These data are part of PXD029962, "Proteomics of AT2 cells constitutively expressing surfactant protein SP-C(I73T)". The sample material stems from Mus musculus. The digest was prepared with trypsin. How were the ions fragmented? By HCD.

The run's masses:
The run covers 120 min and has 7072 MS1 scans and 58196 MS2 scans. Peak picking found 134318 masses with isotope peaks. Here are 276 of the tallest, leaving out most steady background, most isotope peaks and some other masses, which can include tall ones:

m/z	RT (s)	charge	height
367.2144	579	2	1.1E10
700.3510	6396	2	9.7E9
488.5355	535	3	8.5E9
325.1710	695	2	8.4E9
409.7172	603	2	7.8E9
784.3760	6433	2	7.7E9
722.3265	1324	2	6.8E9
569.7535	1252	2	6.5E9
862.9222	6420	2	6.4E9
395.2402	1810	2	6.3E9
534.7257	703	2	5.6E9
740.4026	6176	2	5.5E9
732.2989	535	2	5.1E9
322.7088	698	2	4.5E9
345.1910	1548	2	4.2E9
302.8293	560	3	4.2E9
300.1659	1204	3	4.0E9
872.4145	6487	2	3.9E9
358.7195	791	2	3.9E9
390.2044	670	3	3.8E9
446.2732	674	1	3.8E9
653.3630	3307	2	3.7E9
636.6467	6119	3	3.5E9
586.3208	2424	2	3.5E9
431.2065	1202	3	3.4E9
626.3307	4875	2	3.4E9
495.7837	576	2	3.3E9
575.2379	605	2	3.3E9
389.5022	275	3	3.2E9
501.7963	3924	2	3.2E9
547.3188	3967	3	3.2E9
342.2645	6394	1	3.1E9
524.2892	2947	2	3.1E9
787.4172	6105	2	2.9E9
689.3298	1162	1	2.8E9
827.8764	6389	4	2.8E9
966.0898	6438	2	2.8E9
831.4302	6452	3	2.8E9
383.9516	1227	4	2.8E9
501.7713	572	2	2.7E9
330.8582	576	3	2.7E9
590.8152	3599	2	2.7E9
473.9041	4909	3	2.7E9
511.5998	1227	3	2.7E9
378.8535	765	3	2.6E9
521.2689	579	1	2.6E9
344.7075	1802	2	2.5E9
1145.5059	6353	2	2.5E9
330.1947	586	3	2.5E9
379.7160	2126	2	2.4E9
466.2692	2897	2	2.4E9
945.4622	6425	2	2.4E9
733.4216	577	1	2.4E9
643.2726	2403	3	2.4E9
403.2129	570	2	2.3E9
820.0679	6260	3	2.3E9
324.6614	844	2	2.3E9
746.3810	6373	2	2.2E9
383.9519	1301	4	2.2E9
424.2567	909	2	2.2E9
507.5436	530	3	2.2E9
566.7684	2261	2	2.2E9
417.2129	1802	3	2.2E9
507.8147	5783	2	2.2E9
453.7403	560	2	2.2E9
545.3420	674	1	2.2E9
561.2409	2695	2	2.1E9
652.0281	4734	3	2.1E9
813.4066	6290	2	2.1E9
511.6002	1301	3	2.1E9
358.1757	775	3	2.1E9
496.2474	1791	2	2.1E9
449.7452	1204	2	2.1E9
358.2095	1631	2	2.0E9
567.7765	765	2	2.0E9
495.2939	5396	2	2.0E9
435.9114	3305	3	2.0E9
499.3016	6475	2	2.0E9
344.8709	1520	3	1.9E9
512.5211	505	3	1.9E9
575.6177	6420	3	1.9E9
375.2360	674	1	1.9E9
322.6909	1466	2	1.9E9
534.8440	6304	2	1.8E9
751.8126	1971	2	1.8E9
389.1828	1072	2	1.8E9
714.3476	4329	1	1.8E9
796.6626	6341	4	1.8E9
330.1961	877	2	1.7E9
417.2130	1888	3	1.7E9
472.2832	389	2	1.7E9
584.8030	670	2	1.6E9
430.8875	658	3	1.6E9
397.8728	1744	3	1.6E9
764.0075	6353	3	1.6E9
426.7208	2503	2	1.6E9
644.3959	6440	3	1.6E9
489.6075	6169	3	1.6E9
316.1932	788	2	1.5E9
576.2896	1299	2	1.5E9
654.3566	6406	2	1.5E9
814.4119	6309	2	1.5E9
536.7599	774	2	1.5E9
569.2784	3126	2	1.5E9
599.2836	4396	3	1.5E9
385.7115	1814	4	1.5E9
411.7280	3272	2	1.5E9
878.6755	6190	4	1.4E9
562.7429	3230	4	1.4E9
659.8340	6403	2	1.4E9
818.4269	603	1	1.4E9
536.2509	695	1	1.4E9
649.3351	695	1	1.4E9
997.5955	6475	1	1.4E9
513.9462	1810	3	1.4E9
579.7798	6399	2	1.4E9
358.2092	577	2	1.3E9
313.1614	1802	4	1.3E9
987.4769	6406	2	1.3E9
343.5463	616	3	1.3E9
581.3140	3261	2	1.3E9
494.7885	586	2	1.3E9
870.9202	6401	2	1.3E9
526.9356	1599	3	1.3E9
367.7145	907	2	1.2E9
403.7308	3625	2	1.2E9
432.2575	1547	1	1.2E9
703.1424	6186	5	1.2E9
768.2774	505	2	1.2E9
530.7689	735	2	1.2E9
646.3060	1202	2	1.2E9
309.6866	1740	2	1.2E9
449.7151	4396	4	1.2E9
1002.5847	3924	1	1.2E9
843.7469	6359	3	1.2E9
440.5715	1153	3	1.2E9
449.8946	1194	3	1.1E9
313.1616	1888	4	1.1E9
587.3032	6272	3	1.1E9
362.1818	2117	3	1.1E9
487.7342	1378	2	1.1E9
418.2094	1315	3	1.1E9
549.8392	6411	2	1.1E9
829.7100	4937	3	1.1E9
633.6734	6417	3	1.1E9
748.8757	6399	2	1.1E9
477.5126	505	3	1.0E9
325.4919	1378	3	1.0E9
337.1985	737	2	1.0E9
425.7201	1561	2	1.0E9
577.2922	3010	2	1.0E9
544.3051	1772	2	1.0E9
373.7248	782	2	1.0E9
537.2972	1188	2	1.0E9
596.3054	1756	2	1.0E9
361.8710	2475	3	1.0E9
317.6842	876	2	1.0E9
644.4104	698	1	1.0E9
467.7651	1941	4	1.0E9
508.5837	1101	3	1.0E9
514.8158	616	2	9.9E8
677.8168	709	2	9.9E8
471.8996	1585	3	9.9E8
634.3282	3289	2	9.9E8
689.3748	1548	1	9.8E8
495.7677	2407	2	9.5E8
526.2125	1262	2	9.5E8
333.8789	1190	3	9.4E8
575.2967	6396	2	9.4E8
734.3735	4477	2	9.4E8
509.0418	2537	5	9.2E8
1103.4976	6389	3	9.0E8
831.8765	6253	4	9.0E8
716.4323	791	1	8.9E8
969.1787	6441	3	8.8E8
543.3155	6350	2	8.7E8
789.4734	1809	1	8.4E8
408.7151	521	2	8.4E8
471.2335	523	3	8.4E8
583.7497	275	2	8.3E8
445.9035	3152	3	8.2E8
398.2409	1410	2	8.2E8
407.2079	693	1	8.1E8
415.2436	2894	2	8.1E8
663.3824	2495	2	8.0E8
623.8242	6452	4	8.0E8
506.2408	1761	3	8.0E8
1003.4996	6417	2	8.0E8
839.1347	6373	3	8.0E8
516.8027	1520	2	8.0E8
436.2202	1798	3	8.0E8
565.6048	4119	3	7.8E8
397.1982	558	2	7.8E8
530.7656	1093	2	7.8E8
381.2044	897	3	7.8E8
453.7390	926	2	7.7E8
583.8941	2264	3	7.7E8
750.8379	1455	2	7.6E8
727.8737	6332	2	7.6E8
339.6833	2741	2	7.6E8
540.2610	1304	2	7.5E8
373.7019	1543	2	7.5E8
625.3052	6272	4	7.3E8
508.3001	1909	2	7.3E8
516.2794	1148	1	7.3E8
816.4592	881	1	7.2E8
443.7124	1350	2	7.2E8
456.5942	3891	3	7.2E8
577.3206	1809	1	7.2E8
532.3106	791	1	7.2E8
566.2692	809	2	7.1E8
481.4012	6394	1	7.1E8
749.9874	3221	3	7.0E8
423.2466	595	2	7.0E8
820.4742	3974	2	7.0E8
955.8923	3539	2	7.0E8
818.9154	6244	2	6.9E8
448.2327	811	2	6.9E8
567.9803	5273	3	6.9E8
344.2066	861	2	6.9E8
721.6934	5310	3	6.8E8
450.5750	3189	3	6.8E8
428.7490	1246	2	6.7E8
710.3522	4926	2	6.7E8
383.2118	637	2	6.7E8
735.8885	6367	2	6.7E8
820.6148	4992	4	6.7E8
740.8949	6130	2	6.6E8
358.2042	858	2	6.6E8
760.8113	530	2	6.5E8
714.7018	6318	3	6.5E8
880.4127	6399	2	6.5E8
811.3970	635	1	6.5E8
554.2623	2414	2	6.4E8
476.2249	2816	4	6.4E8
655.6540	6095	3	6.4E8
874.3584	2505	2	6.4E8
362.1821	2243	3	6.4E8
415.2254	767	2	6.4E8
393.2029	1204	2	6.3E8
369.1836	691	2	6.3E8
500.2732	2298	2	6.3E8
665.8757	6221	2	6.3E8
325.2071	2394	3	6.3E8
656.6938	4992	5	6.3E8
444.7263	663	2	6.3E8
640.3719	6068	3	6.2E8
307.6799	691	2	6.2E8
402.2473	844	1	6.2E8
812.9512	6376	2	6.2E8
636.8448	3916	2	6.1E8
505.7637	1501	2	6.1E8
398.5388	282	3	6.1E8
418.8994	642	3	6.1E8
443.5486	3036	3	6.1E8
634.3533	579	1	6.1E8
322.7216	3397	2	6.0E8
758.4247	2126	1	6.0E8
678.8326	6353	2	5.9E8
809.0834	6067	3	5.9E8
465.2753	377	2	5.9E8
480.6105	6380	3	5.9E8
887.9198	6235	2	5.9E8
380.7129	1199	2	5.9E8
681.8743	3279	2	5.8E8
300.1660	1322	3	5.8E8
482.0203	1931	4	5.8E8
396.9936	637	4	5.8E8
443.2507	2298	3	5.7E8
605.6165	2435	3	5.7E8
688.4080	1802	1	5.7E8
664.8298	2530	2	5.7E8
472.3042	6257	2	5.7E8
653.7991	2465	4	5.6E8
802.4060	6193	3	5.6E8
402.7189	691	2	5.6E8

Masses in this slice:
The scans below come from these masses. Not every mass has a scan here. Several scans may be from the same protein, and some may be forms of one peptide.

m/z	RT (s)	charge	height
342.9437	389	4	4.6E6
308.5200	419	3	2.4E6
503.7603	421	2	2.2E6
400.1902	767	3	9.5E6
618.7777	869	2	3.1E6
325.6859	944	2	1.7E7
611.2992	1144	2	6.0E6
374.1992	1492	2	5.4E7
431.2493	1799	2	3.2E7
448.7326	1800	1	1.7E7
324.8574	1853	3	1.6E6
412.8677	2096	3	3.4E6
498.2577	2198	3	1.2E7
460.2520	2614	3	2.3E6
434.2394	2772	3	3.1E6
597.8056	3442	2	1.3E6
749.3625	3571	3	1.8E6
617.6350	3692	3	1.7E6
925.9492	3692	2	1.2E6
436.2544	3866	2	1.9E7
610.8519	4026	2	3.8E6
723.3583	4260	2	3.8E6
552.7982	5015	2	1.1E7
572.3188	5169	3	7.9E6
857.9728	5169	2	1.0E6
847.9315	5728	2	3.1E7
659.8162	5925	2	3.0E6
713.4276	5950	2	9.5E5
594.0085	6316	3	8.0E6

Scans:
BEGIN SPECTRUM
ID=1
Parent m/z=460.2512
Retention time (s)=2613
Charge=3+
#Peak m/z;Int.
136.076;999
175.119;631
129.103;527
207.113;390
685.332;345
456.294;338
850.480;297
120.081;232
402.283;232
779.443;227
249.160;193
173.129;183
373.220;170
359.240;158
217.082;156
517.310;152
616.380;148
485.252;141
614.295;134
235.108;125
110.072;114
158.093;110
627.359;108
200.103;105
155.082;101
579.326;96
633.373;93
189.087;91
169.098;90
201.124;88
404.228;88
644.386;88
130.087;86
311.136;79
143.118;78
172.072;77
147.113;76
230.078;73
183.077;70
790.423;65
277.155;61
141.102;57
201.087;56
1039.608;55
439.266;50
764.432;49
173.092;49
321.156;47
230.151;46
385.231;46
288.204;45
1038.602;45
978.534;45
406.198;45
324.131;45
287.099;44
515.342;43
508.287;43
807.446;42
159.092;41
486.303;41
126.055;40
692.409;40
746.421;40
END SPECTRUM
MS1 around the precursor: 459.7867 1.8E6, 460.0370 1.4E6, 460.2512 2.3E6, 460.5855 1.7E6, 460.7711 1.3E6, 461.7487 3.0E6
Candidates, best first:
1) LSEAQAYVDKVR: 0.99
Peak annotations: 136.076 imm. Y; 158.093 y1-NH3; 173.129 a2; 175.119 y1; 201.124 b2; 402.283 y3; 517.310 y4; 616.380 y5; 779.443 y6; 850.480 y7; 978.534 y8
Probably co-isolated: NGDFLPTR/2 at m/z 460.24, with 172.072 b2; 287.099 b3; 373.220 y3; 486.303 y4; 633.373 y5

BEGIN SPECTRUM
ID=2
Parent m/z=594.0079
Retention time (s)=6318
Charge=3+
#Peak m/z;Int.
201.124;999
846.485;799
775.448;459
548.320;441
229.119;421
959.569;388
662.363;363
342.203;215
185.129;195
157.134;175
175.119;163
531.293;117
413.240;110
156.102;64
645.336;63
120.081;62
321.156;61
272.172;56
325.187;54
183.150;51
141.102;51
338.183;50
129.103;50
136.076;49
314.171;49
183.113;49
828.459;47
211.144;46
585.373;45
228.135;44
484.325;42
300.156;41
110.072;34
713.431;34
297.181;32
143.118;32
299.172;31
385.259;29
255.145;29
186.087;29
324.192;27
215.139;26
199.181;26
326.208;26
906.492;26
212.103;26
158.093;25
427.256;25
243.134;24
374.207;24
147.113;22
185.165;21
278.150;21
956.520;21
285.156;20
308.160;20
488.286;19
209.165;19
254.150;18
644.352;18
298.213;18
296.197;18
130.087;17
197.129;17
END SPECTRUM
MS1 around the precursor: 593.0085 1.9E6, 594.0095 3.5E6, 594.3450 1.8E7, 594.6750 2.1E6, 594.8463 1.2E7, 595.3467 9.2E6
Candidates, best first:
1) ALELVGQLQDQTVLPR: 0.99
Peak annotations: 157.134 a2; 158.093 y1-NH3; 175.119 y1; 185.129 b2; 255.145 y2-NH3; 272.172 y2; 285.156 internal-VGQ; 299.172 internal-GQL; 314.171 b3; 324.192 internal-ELV-H2O; 342.203 internal-ELV; 385.259 y3; 427.256 b4; 484.325 y4; 585.373 y5; 713.431 y6; 828.459 y7; 956.520 y8

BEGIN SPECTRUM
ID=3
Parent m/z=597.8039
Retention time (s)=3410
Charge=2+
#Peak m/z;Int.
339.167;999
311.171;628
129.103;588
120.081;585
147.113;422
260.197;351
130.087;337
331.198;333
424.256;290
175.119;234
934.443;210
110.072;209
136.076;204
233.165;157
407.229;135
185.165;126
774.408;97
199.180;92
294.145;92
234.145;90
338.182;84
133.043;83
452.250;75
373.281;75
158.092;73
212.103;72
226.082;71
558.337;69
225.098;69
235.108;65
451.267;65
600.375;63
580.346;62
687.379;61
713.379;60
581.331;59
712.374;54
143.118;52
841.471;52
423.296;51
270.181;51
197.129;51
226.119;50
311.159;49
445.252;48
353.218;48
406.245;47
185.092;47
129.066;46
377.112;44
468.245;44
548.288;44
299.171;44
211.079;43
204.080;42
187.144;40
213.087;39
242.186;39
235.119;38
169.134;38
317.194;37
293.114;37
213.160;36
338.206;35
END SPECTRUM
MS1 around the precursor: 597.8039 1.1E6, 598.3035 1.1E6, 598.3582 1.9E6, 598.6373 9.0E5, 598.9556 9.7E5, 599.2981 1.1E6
Candidates, best first:
1) FLC(+57.02)SELQAAR: 0.99
Peak annotations: 120.081 imm. F; 133.043 imm. C(cam); 158.092 y1-NH3; 175.119 y1; 233.165 a2; 317.194 y3; 445.252 y4; 558.337 y5; 687.379 y6; 774.408 y7; 934.443 y8

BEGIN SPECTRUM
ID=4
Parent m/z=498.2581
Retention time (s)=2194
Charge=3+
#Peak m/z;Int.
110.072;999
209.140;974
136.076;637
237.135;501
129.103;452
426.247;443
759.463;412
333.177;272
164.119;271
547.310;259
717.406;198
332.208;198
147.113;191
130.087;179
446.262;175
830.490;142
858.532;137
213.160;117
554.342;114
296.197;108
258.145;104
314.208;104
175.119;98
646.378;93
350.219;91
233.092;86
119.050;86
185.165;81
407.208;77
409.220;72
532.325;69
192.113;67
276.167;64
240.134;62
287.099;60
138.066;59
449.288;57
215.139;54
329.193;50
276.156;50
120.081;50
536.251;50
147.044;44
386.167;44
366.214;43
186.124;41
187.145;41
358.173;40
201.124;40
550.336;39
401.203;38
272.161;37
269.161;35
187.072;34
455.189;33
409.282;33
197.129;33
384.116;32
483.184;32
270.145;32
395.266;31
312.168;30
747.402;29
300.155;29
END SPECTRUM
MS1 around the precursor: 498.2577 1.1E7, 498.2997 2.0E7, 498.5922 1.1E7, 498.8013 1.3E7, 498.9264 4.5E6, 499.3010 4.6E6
Candidates, best first:
1) YNGDNVIYKPPGR: 0.99
Peak annotations: 136.076 imm. Y; 175.119 y1; 269.161 y5-NH3^2; 312.168 y3-NH3; 329.193 y3; 409.220 y4-NH3; 426.247 y4; 554.342 y5; 717.406 y6; 830.490 y7
Probably co-isolated: HVLVTLGEK/2 at m/z 498.30, with 147.113 y1; 237.135 b2; 276.156 y2; 333.177 y3; 350.219 b3; 446.262 y4; 449.288 b4; 547.310 y5; 550.336 b5; 646.378 y6; 759.463 y7; 858.532 y8

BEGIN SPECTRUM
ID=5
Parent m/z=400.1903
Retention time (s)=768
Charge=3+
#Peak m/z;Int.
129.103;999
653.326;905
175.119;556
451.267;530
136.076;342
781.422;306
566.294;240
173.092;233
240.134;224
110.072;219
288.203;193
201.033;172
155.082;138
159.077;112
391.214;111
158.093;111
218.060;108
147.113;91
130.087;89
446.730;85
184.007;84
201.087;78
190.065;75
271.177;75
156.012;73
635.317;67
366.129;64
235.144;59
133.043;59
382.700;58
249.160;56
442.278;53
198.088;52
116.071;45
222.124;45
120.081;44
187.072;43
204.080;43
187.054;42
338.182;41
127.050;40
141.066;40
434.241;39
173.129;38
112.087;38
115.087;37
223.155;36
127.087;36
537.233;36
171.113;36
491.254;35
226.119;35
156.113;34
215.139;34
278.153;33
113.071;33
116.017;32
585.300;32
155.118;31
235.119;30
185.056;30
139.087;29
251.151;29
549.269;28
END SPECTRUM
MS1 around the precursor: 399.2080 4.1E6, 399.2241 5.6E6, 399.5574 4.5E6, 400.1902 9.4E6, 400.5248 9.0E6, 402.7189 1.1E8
Candidates, best first:
1) GC(+57.02)AEKSDYIR: 0.99
Peak annotations: 112.087 imm. R-NH3; 133.043 imm. C(cam); 136.076 imm. Y; 158.093 y1-NH3; 173.092 internal-AE-CO; 175.119 y1; 190.065 a2; 201.087 internal-AE; 218.060 b2; 271.177 y2-NH3; 288.203 y2; 366.129 internal-SDY; 382.700 y6-NH3^2; 391.214 y6^2; 434.241 y3-NH3; 446.730 y7-H2O^2; 451.267 y3; 491.254 y8^2; 549.269 y4-NH3; 566.294 y4; 635.317 y5-H2O; 653.326 y5; 781.422 y6

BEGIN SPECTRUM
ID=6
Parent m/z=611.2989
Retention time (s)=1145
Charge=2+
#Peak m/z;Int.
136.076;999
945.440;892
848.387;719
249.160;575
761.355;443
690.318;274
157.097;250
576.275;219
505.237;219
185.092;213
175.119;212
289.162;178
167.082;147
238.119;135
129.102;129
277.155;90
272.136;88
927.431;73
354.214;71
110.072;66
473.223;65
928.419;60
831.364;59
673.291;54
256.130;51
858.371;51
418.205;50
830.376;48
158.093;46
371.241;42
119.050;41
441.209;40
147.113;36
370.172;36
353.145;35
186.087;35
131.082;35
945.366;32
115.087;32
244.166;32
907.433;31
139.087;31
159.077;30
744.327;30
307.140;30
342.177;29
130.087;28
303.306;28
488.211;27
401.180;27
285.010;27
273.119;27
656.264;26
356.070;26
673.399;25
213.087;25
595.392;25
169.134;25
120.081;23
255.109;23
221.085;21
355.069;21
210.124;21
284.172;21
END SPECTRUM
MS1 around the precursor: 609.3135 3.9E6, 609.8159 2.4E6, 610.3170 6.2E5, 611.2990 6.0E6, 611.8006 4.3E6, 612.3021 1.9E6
Candidates, best first:
1) YLPSANASENR: 0.99
Peak annotations: 131.082 internal-SA-CO; 136.076 imm. Y; 157.097 internal-PS-CO; 158.093 y1-NH3; 159.077 internal-SA; 167.082 internal-PS-H2O; 175.119 y1; 185.092 internal-PS; 186.087 internal-AN; 238.119 internal-PSA-H2O; 249.160 a2; 255.109 internal-SAN-H2O; 256.130 internal-PSA; 272.136 y2-NH3; 273.119 internal-SAN; 277.155 b2; 289.162 y2; 370.172 internal-PSAN; 401.180 y3-NH3; 418.205 y3; 441.209 internal-PSANA; 473.223 y9^2; 488.211 y4-NH3; 505.237 y4; 576.275 y5; 673.291 y6-NH3; 690.318 y6; 744.327 y7-NH3; 761.355 y7; 830.376 y8-H2O; 831.364 y8-NH3; 848.387 y8; 927.431 y9-H2O; 928.419 y9-NH3; 945.440 y9

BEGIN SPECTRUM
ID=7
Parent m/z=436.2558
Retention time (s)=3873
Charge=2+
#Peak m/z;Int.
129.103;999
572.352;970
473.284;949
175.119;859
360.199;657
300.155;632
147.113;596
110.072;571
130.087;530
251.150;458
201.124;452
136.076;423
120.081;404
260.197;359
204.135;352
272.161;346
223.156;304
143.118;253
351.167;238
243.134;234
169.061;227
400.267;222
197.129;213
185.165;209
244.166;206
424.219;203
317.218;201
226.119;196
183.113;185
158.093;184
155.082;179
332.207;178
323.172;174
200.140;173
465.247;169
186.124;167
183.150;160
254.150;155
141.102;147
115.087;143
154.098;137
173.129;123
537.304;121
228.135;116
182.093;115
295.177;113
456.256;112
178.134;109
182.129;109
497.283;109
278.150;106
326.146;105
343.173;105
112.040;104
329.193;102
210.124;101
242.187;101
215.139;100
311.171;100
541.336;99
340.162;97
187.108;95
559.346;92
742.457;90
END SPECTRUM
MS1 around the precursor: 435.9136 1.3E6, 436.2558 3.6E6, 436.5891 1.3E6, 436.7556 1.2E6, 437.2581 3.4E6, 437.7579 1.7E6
Candidates, best first:
1) (+42.01)-SGLVLGQR: 0.99
Peak annotations: 158.093 y1-NH3; 169.061 b2-H2O; 175.119 y1; 272.161 a3; 300.155 b3; 343.173 y3-NH3; 360.199 y3; 456.256 y4-NH3; 473.284 y4; 572.352 y5; 742.457 y7

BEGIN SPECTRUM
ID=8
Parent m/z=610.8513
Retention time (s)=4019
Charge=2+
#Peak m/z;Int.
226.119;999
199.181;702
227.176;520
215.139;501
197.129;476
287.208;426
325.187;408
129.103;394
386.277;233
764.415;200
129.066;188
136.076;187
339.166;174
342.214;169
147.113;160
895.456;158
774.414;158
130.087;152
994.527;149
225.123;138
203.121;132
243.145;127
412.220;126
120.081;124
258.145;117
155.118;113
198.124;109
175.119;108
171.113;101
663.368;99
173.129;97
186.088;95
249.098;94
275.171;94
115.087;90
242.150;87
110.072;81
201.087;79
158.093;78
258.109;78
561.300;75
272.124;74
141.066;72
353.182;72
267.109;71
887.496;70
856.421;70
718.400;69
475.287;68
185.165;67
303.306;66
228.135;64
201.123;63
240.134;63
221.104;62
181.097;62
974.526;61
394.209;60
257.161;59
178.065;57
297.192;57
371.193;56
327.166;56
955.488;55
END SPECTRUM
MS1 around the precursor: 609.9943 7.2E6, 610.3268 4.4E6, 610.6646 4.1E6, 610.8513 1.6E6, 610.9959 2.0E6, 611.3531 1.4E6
Candidates, best first:
1) LLVMTSTSLQK: 0.99
Peak annotations: 129.103 y1-H2O; 130.087 y1-NH3; 147.113 y1; 199.181 a2; 227.176 b2; 257.161 y2-H2O; 258.145 y2-NH3; 275.171 y2; 475.287 y4; 663.368 y6; 764.415 y7; 895.456 y8; 994.527 y9

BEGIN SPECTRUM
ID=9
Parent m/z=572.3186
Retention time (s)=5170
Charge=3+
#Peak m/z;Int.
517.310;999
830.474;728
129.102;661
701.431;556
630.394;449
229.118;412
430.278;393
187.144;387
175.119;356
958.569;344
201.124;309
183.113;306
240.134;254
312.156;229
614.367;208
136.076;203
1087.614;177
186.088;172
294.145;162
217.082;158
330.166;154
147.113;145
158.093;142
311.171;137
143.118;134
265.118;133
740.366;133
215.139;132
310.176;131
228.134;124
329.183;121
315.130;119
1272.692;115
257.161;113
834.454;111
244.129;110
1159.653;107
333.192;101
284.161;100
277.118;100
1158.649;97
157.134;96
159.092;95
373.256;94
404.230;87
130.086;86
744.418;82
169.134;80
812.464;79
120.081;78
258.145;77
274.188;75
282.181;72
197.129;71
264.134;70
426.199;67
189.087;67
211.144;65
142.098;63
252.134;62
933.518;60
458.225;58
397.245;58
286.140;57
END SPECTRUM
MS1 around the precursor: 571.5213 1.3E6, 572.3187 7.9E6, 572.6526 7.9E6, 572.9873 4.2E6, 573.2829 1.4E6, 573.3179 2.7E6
Candidates, best first:
1) LDTLNAEKEALSGVVR: 0.99
Peak annotations: 158.093 y1-NH3; 175.119 y1; 186.088 internal-NA; 187.144 internal-TL-CO; 189.087 internal-DT-CO; 197.129 internal-TL-H2O; 201.124 a2; 215.139 internal-TL; 217.082 internal-DT; 228.134 internal-LN; 229.118 b2; 240.134 internal-EK-H2O; 244.129 internal-SGV; 257.161 y2-NH3; 258.145 internal-EK; 274.188 y2; 312.156 b3-H2O; 315.130 internal-NAE; 329.183 internal-TLN; 330.166 b3; 373.256 y3; 430.278 y4; 458.225 internal-AEKE; 517.310 y5; 630.394 y6; 701.431 y7; 812.464 y8-H2O; 830.474 y8; 958.569 y9; 1087.614 y10; 1158.649 y11; 1159.653 y11 iso1; 1272.692 y12
Probably co-isolated: NPVGYPLAWK/2 at m/z 572.81, with 147.113 y1; 311.171 b3; 333.192 y2; 404.230 y3; 614.367 y5; 834.454 y7; 933.518 y8

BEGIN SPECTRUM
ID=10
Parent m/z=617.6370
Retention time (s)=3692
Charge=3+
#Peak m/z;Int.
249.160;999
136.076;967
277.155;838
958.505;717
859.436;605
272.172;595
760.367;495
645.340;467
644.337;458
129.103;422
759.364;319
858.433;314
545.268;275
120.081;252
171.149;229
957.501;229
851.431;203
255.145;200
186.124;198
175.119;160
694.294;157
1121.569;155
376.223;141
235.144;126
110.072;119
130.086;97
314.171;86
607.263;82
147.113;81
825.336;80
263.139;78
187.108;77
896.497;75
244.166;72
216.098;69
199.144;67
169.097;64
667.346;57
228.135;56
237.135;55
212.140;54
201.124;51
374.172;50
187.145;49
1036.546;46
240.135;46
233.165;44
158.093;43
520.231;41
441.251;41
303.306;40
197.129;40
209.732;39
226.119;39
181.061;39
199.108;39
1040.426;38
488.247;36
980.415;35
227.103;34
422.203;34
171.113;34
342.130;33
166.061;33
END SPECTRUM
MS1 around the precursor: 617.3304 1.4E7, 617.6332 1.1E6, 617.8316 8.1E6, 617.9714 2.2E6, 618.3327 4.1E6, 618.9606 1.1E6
Candidates, best first:
1) QLNTAIAVSQMSSGQC(+57.02)R: 0.90
Peak annotations: 158.093 y1-NH3; 175.119 y1; 520.231 y4; 607.263 y5; 694.294 y6; 825.336 y7; 1040.426 y9
Probably co-isolated: IYVVDVGSEPR/2 at m/z 617.33, with 272.172 y2; 277.155 b2; 376.223 b3; 488.247 y4; 545.268 y5; 644.337 y6; 759.364 y7; 858.433 y8; 957.501 y9

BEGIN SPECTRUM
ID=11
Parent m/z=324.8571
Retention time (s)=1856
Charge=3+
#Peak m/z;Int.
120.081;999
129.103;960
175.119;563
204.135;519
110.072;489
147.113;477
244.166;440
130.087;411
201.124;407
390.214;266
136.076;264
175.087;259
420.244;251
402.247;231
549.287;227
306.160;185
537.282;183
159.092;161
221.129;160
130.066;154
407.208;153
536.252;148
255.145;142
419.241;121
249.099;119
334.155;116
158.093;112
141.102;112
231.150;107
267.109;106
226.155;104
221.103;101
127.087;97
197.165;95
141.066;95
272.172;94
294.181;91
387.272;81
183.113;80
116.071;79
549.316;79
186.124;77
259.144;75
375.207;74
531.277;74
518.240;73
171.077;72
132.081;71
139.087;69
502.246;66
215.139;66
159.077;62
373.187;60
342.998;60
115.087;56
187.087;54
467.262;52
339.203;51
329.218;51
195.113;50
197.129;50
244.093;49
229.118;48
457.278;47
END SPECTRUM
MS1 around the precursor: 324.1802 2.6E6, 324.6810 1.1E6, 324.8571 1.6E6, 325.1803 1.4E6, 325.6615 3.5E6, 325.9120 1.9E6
Candidates, best first:
1) KINELMPK: 0.90
Peak annotations: 129.103 y1-H2O; 130.087 y1-NH3; 147.113 y1; 226.155 y2-H2O; 244.166 y2; 339.203 b3-NH3; 375.207 y3; 467.262 b4-H2O

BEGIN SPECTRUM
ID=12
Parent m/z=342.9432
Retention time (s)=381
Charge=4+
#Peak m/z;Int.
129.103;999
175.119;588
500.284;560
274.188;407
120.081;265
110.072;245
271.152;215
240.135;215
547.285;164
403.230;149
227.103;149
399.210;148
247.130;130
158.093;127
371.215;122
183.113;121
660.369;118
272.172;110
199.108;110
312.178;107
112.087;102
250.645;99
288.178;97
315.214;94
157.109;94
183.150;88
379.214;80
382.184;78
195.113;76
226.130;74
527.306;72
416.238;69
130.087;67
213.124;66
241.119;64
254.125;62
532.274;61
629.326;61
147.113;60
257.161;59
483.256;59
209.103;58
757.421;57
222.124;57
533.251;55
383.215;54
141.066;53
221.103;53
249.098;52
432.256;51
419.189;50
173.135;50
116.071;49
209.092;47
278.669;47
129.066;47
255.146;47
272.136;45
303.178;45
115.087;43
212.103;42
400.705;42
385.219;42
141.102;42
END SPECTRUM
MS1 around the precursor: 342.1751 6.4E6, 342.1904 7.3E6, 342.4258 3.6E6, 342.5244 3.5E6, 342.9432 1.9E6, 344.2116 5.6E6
Candidates, best first:
1) KEPEKPIDREK: 0.90
Peak annotations: 112.087 imm. R-NH3; 129.103 y1-H2O; 130.087 y1-NH3; 147.113 y1; 240.135 b2-H2O; 241.119 b2-NH3; 379.214 y6^2; 403.230 b7-NH3^2; 432.256 y3; 547.285 y4; 660.369 y5; 757.421 y6

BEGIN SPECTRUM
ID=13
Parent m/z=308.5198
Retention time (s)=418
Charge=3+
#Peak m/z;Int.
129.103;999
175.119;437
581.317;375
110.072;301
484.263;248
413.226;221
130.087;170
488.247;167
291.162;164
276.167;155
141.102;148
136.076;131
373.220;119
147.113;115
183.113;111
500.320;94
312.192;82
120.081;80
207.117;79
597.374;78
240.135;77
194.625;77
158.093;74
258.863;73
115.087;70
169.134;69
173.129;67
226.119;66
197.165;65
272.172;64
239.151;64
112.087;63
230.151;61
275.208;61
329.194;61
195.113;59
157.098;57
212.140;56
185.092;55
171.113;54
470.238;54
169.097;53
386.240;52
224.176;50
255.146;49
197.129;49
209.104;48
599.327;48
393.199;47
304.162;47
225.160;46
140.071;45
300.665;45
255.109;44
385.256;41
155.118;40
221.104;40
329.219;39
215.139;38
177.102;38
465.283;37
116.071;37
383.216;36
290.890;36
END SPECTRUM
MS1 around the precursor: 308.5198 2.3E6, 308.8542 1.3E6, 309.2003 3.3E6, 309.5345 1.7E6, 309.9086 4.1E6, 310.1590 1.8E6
Candidates, best first:
1) TKIPAHTR: 0.98
Peak annotations: 110.072 imm. H; 112.087 imm. R-NH3; 158.093 y1-NH3; 175.119 y1; 207.117 y3^2; 212.140 b2-H2O; 230.151 b2; 276.167 y2; 291.162 y5^2; 413.226 y3; 484.263 y4; 581.317 y5

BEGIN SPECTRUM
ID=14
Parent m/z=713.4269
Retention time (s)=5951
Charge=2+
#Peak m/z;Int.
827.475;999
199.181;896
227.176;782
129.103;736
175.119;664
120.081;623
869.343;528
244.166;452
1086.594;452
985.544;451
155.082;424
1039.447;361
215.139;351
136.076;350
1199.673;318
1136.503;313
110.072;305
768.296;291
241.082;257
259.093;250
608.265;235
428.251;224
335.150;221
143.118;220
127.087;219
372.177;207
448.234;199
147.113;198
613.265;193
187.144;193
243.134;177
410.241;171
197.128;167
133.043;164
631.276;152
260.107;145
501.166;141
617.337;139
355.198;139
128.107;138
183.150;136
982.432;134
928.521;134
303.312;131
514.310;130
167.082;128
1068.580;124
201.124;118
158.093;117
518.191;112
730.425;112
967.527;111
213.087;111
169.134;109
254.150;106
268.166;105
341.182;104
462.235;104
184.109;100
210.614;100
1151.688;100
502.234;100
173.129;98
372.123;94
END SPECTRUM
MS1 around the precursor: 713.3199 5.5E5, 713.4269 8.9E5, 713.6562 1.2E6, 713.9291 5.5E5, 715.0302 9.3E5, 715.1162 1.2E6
Candidates, best first:
1) LLLTGTPIQNSLR: 0.99
Peak annotations: 158.093 y1-NH3; 175.119 y1; 199.181 a2; 227.176 b2; 617.337 y5; 730.425 y6; 827.475 y7; 928.521 y8; 967.527 y9-H2O; 985.544 y9; 1068.580 y10-H2O; 1086.594 y10; 1199.673 y11

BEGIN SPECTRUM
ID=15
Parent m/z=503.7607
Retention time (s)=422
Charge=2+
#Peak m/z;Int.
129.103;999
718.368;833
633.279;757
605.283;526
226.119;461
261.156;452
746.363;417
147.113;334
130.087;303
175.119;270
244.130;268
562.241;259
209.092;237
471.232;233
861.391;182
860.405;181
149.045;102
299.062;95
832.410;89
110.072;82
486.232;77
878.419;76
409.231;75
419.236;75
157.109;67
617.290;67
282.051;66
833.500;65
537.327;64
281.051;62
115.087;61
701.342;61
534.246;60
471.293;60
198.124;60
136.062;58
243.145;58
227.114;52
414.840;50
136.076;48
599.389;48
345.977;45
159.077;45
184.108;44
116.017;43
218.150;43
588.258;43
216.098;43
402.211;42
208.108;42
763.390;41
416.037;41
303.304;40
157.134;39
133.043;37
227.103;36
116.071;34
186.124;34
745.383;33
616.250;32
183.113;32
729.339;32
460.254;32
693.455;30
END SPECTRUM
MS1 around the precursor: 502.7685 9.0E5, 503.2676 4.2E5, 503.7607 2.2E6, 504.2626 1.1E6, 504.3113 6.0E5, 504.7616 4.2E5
Candidates, best first:
1) RGTSC(+57.02)AINK: 0.99
Peak annotations: 129.103 y1-H2O; 130.087 y1-NH3; 133.043 imm. C(cam); 147.113 y1; 243.145 y2-H2O; 244.130 y2-NH3; 261.156 y2; 402.211 b4; 534.246 a5; 562.241 b5; 605.283 a6; 616.250 b6-NH3; 633.279 b6; 718.368 a7; 729.339 b7-NH3; 746.363 b7; 832.410 a8; 860.405 b8

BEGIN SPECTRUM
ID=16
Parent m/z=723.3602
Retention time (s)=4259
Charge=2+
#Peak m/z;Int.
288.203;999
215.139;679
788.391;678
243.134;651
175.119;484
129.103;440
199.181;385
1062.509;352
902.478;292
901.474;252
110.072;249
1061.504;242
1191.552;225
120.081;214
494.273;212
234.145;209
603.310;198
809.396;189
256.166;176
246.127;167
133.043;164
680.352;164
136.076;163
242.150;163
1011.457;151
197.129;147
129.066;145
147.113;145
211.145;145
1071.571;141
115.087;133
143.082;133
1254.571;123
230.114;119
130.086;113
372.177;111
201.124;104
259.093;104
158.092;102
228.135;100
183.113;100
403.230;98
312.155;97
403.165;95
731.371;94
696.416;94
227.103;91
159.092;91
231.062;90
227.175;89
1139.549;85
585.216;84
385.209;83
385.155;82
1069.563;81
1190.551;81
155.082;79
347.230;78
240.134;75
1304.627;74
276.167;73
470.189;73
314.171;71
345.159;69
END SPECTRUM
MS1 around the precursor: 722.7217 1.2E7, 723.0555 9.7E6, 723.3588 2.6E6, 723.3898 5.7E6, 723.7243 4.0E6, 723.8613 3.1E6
Candidates, best first:
1) AALEC(+57.02)LGQAEDLR: 0.99
Peak annotations: 115.087 a2; 133.043 imm. C(cam); 143.082 b2; 158.092 y1-NH3; 175.119 y1; 256.166 b3; 288.203 y2; 314.171 internal-ALE; 385.155 internal-LEC(+57.02)-H2O; 385.209 b4; 403.165 internal-LEC(+57.02); 403.230 y3; 603.310 y5; 731.371 y6; 788.391 y7; 901.474 y8; 1061.504 y9; 1190.551 y10; 1254.571 b12-NH3

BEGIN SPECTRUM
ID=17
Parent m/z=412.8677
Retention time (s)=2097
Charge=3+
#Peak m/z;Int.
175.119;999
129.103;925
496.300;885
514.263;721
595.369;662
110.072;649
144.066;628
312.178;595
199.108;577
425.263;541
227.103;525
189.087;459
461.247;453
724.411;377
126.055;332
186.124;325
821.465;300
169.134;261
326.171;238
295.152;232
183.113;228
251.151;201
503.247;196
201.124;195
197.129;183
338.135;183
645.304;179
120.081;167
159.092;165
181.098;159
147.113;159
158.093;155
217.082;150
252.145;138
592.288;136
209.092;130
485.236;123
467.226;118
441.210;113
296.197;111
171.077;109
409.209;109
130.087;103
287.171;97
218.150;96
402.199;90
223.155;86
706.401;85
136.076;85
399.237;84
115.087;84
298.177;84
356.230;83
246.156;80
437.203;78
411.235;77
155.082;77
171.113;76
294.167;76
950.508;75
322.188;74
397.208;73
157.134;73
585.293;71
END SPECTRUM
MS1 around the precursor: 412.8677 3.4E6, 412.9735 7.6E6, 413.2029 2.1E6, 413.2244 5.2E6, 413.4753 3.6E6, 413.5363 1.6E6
Candidates, best first:
1) RIEDMMSQAR: 0.99
Peak annotations: 158.093 y1-NH3; 175.119 y1; 246.156 y2; 399.237 b3; 461.247 y4; 514.263 b4; 592.288 y5; 645.304 b5
Probably co-isolated: DTGKTPVEPEVAIHR/4 at m/z 412.97, with 217.082 b2; 312.178 y2; 402.199 b4; 425.263 y3; 496.300 y4; 503.247 b5; 595.369 y5; 724.411 y6; 821.465 y7; 950.508 y8

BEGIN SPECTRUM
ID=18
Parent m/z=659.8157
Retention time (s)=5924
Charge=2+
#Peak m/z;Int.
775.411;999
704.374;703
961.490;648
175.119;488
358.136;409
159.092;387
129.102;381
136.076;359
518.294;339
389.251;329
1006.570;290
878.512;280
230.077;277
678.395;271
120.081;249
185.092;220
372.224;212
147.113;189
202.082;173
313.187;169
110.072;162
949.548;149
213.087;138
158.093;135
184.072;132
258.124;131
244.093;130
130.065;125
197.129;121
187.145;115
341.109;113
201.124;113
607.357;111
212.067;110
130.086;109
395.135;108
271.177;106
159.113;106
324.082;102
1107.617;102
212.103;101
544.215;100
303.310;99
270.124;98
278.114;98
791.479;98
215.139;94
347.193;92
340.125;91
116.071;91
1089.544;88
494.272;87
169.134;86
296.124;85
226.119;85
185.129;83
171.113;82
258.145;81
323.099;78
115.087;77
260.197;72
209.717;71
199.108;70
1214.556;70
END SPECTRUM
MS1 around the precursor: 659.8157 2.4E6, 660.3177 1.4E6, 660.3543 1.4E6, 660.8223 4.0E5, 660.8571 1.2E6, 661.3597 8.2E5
Candidates, best first:
1) NDQWAWETLR: 0.99
Peak annotations: 158.093 y1-NH3; 159.092 imm. W; 175.119 y1; 187.145 internal-TL-CO; 197.129 internal-TL-H2O; 202.082 a2; 212.067 b2-H2O; 215.139 internal-TL; 230.077 b2; 244.093 internal-DQ; 258.124 internal-WA; 271.177 y2-NH3; 340.125 b3-H2O; 341.109 b3-NH3; 358.136 b3; 372.224 y3-NH3; 389.251 y3; 518.294 y4; 544.215 b4; 704.374 y5; 775.411 y6; 961.490 y7; 1089.544 y8

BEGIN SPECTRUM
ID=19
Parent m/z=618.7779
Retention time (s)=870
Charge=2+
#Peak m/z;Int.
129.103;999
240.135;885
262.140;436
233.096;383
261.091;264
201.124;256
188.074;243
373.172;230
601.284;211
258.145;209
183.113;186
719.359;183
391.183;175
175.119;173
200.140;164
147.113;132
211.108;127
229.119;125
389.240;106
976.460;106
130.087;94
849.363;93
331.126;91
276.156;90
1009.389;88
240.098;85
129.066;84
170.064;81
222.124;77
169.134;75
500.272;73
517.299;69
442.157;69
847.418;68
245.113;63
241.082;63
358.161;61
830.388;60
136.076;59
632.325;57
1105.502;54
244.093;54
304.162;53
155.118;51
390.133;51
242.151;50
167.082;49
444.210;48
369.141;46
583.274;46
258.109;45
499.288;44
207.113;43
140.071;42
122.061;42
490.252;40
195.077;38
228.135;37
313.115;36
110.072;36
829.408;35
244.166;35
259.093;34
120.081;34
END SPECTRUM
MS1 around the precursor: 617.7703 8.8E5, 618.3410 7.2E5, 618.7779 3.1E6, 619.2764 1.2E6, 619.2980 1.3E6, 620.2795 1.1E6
Candidates, best first:
1) MEEQSDQLEK: 0.99
Peak annotations: 129.103 y1-H2O; 130.087 y1-NH3; 147.113 y1; 233.096 a2; 258.145 y2-H2O; 261.091 b2; 276.156 y2; 313.115 internal-QSD-H2O; 331.126 internal-QSD; 389.240 y3; 390.133 b3; 444.210 internal-SDQL; 499.288 y4-H2O; 500.272 y4-NH3; 517.299 y4; 632.325 y5; 719.359 y6; 829.408 y7-H2O; 830.388 y7-NH3; 847.418 y7; 976.460 y8; 1105.502 y9

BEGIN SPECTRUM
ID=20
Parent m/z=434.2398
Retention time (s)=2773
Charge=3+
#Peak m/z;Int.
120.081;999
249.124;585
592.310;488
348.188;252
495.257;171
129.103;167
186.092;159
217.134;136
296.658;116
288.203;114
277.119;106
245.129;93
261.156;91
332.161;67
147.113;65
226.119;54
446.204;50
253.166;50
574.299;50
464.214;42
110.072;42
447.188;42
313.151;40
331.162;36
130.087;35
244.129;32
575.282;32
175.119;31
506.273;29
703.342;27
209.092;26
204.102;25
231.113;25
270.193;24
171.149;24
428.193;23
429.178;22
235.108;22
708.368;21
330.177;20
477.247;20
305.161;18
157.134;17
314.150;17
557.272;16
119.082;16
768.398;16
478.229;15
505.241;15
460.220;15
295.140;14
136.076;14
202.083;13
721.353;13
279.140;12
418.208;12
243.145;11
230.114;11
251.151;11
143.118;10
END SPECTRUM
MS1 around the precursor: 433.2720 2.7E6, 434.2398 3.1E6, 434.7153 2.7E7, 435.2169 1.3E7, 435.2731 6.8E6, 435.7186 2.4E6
Candidates, best first:
1) TQIIHTTPSFR: 0.50
Peak annotations: 110.072 imm. H; 120.081 imm. F; 175.119 y1; 230.114 b2; 245.129 y4-NH3^2; 305.161 y2-NH3; 314.150 internal-PSF-H2O; 332.161 internal-PSF; 506.273 y4; 708.368 y6
Probably co-isolated: FEPFSNK/2 at m/z 434.72, with 147.113 y1; 261.156 y2; 277.119 b2; 348.188 y3; 495.257 y4; 592.310 y5; 721.353 y6

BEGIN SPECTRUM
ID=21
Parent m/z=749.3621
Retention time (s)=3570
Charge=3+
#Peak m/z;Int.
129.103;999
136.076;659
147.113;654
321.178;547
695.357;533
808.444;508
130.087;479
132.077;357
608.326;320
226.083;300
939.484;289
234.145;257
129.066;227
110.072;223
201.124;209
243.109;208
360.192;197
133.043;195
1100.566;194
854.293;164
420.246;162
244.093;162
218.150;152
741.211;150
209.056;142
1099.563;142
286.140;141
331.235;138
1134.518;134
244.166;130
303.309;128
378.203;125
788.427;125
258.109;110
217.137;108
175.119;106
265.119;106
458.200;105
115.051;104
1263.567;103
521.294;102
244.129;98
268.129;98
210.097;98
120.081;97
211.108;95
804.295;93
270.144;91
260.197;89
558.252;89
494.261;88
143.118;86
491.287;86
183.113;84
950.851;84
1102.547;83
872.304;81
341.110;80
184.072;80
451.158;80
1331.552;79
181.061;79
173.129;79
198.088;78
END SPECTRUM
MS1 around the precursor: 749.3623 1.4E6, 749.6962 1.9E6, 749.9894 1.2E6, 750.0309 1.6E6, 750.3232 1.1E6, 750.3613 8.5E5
Candidates, best first:
1) NQDQSNLKDTYMLSSTVSSK: 0.99
Peak annotations: 129.103 y1-H2O; 130.087 y1-NH3; 136.076 imm. Y; 147.113 y1; 173.129 internal-LS-CO; 183.113 internal-LS-H2O; 201.124 internal-LS; 226.083 b2-NH3; 234.145 y2; 243.109 b2; 244.093 internal-QD; 244.129 internal-KD; 265.119 internal-TY; 321.178 y3; 341.110 b3-NH3; 420.246 y4; 521.294 y5; 608.326 y6; 695.357 y7; 808.444 y8; 939.484 y9; 1102.547 y10

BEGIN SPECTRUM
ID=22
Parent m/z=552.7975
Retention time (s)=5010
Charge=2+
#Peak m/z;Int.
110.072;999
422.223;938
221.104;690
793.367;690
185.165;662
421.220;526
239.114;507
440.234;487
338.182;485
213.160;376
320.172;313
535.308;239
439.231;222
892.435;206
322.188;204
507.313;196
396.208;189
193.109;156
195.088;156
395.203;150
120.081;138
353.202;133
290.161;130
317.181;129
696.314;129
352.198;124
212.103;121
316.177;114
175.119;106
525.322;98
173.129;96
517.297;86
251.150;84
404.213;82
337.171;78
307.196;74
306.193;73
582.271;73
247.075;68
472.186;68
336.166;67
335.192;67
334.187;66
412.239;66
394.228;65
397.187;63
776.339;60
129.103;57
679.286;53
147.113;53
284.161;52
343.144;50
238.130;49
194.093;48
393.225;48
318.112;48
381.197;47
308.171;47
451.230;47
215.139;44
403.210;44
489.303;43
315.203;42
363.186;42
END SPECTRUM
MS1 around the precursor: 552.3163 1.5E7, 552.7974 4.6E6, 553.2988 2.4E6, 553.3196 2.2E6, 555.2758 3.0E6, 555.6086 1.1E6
Candidates, best first:
1) VIVPNMEFR: 0.99
Peak annotations: 120.081 imm. F; 175.119 y1; 185.165 a2; 213.160 b2; 322.188 y2; 343.144 internal-PNM; 397.187 y6^2; 451.230 y3; 472.186 internal-PNME; 582.271 y4; 679.286 y5-NH3; 696.314 y5; 776.339 y6-NH3; 793.367 y6; 892.435 y7

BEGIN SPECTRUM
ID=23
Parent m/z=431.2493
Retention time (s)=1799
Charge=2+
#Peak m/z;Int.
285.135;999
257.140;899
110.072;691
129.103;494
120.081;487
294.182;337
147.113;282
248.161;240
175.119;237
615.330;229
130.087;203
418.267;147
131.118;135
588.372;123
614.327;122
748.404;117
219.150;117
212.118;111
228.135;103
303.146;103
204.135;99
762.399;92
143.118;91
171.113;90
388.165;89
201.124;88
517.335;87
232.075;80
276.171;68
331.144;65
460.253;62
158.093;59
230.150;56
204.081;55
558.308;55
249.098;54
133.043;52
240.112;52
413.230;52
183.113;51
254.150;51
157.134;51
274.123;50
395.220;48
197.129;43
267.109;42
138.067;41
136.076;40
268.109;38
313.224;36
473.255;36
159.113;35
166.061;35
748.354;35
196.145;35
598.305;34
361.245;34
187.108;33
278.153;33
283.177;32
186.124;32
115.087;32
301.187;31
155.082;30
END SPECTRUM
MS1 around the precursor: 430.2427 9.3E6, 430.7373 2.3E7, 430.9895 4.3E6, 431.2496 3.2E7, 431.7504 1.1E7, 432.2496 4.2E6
Candidates, best first:
1) IC(+57.02)AVGITK: 0.99
Peak annotations: 129.103 y1-H2O; 130.087 y1-NH3; 133.043 imm. C(cam); 147.113 y1; 201.124 y4-NH3^2; 230.150 y2-H2O; 248.161 y2; 274.123 b2; 361.245 y3; 418.267 y4; 517.335 y5; 588.372 y6; 748.404 y7

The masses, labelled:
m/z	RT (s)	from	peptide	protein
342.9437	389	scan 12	KEPEKPIDREK	Sap18b
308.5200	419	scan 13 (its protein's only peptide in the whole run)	TKIPAHTR	Mlst8 (rests on one peptide)
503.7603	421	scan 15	RGTSC(+57.02)AINK	Fam98c
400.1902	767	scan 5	GC(+57.02)AEKSDYIR	Manf
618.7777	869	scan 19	MEEQSDQLEK	Hip1r
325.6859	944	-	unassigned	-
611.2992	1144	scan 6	YLPSANASENR	Rock1
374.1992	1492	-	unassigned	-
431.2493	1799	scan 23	IC(+57.02)AVGITK	Cse1l
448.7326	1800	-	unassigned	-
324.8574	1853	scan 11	KINELMPK	Manf
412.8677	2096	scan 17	RIEDMMSQAR	Hip1r
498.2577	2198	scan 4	YNGDNVIYKPPGR	Erp44
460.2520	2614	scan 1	LSEAQAYVDKVR	Ifit3
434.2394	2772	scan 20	TQIIHTTPSFR (uncertain)	Sowahc, if the peptide is right
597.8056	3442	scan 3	FLC(+57.02)SELQAAR	Fam98c
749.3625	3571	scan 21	NQDQSNLKDTYMLSSTVSSK	Pgm2
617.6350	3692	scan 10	QLNTAIAVSQMSSGQC(+57.02)R	Hip1r
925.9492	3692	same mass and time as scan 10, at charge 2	QLNTAIAVSQMSSGQC(+57.02)R	Hip1r
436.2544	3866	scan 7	(+42.01)-SGLVLGQR	Klc4
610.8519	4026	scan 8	LLVMTSTSLQK	Hip1r
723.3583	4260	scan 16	AALEC(+57.02)LGQAEDLR	Ifit3
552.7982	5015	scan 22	VIVPNMEFR	Cse1l
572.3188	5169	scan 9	LDTLNAEKEALSGVVR	Hip1r
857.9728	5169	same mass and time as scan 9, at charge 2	LDTLNAEKEALSGVVR	Hip1r
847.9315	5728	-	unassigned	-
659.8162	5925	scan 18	NDQWAWETLR	Rock1
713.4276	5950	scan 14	LLLTGTPIQNSLR	Chd1l
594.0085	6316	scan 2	ALELVGQLQDQTVLPR	Hip1r

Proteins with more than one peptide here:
- Scans 1 and 16: 2 peptides of Interferon-induced protein with tetratricopeptide repeats 3 (Ifit3, Q64345). These scans cover residues 69-81 and 110-121 of its 403 residues.
- Scans 2, 8, 9, 10, 17 and 19: 6 peptides of Huntingtin-interacting protein 1-related protein (Hip1r, Q9JKY5). These scans cover residues 196-212, 507-516, 549-564, 732-747, 800-809 and 836-846 of its 1068 residues.
- Scans 3 and 15: 2 peptides of Family with sequence similarity 98, member C (Fam98c, E9PYD1). These scans cover residues 109-118 and 289-297 of its 344 residues.
- Scans 5 and 11: 2 peptides of Mesencephalic astrocyte-derived neurotrophic factor (Manf, Q9CXI5). These scans cover residues 150-167 of its 179 residues.
- Scans 6 and 18: 2 peptides of Rho-associated protein kinase 1 (Rock1, P70335). These scans cover residues 340-349 and 405-415 of its 1354 residues.
- Scans 22 and 23: 2 peptides of Exportin-2 (Cse1l, Q9ERK4). These scans cover residues 347-355 and 841-848 of its 971 residues.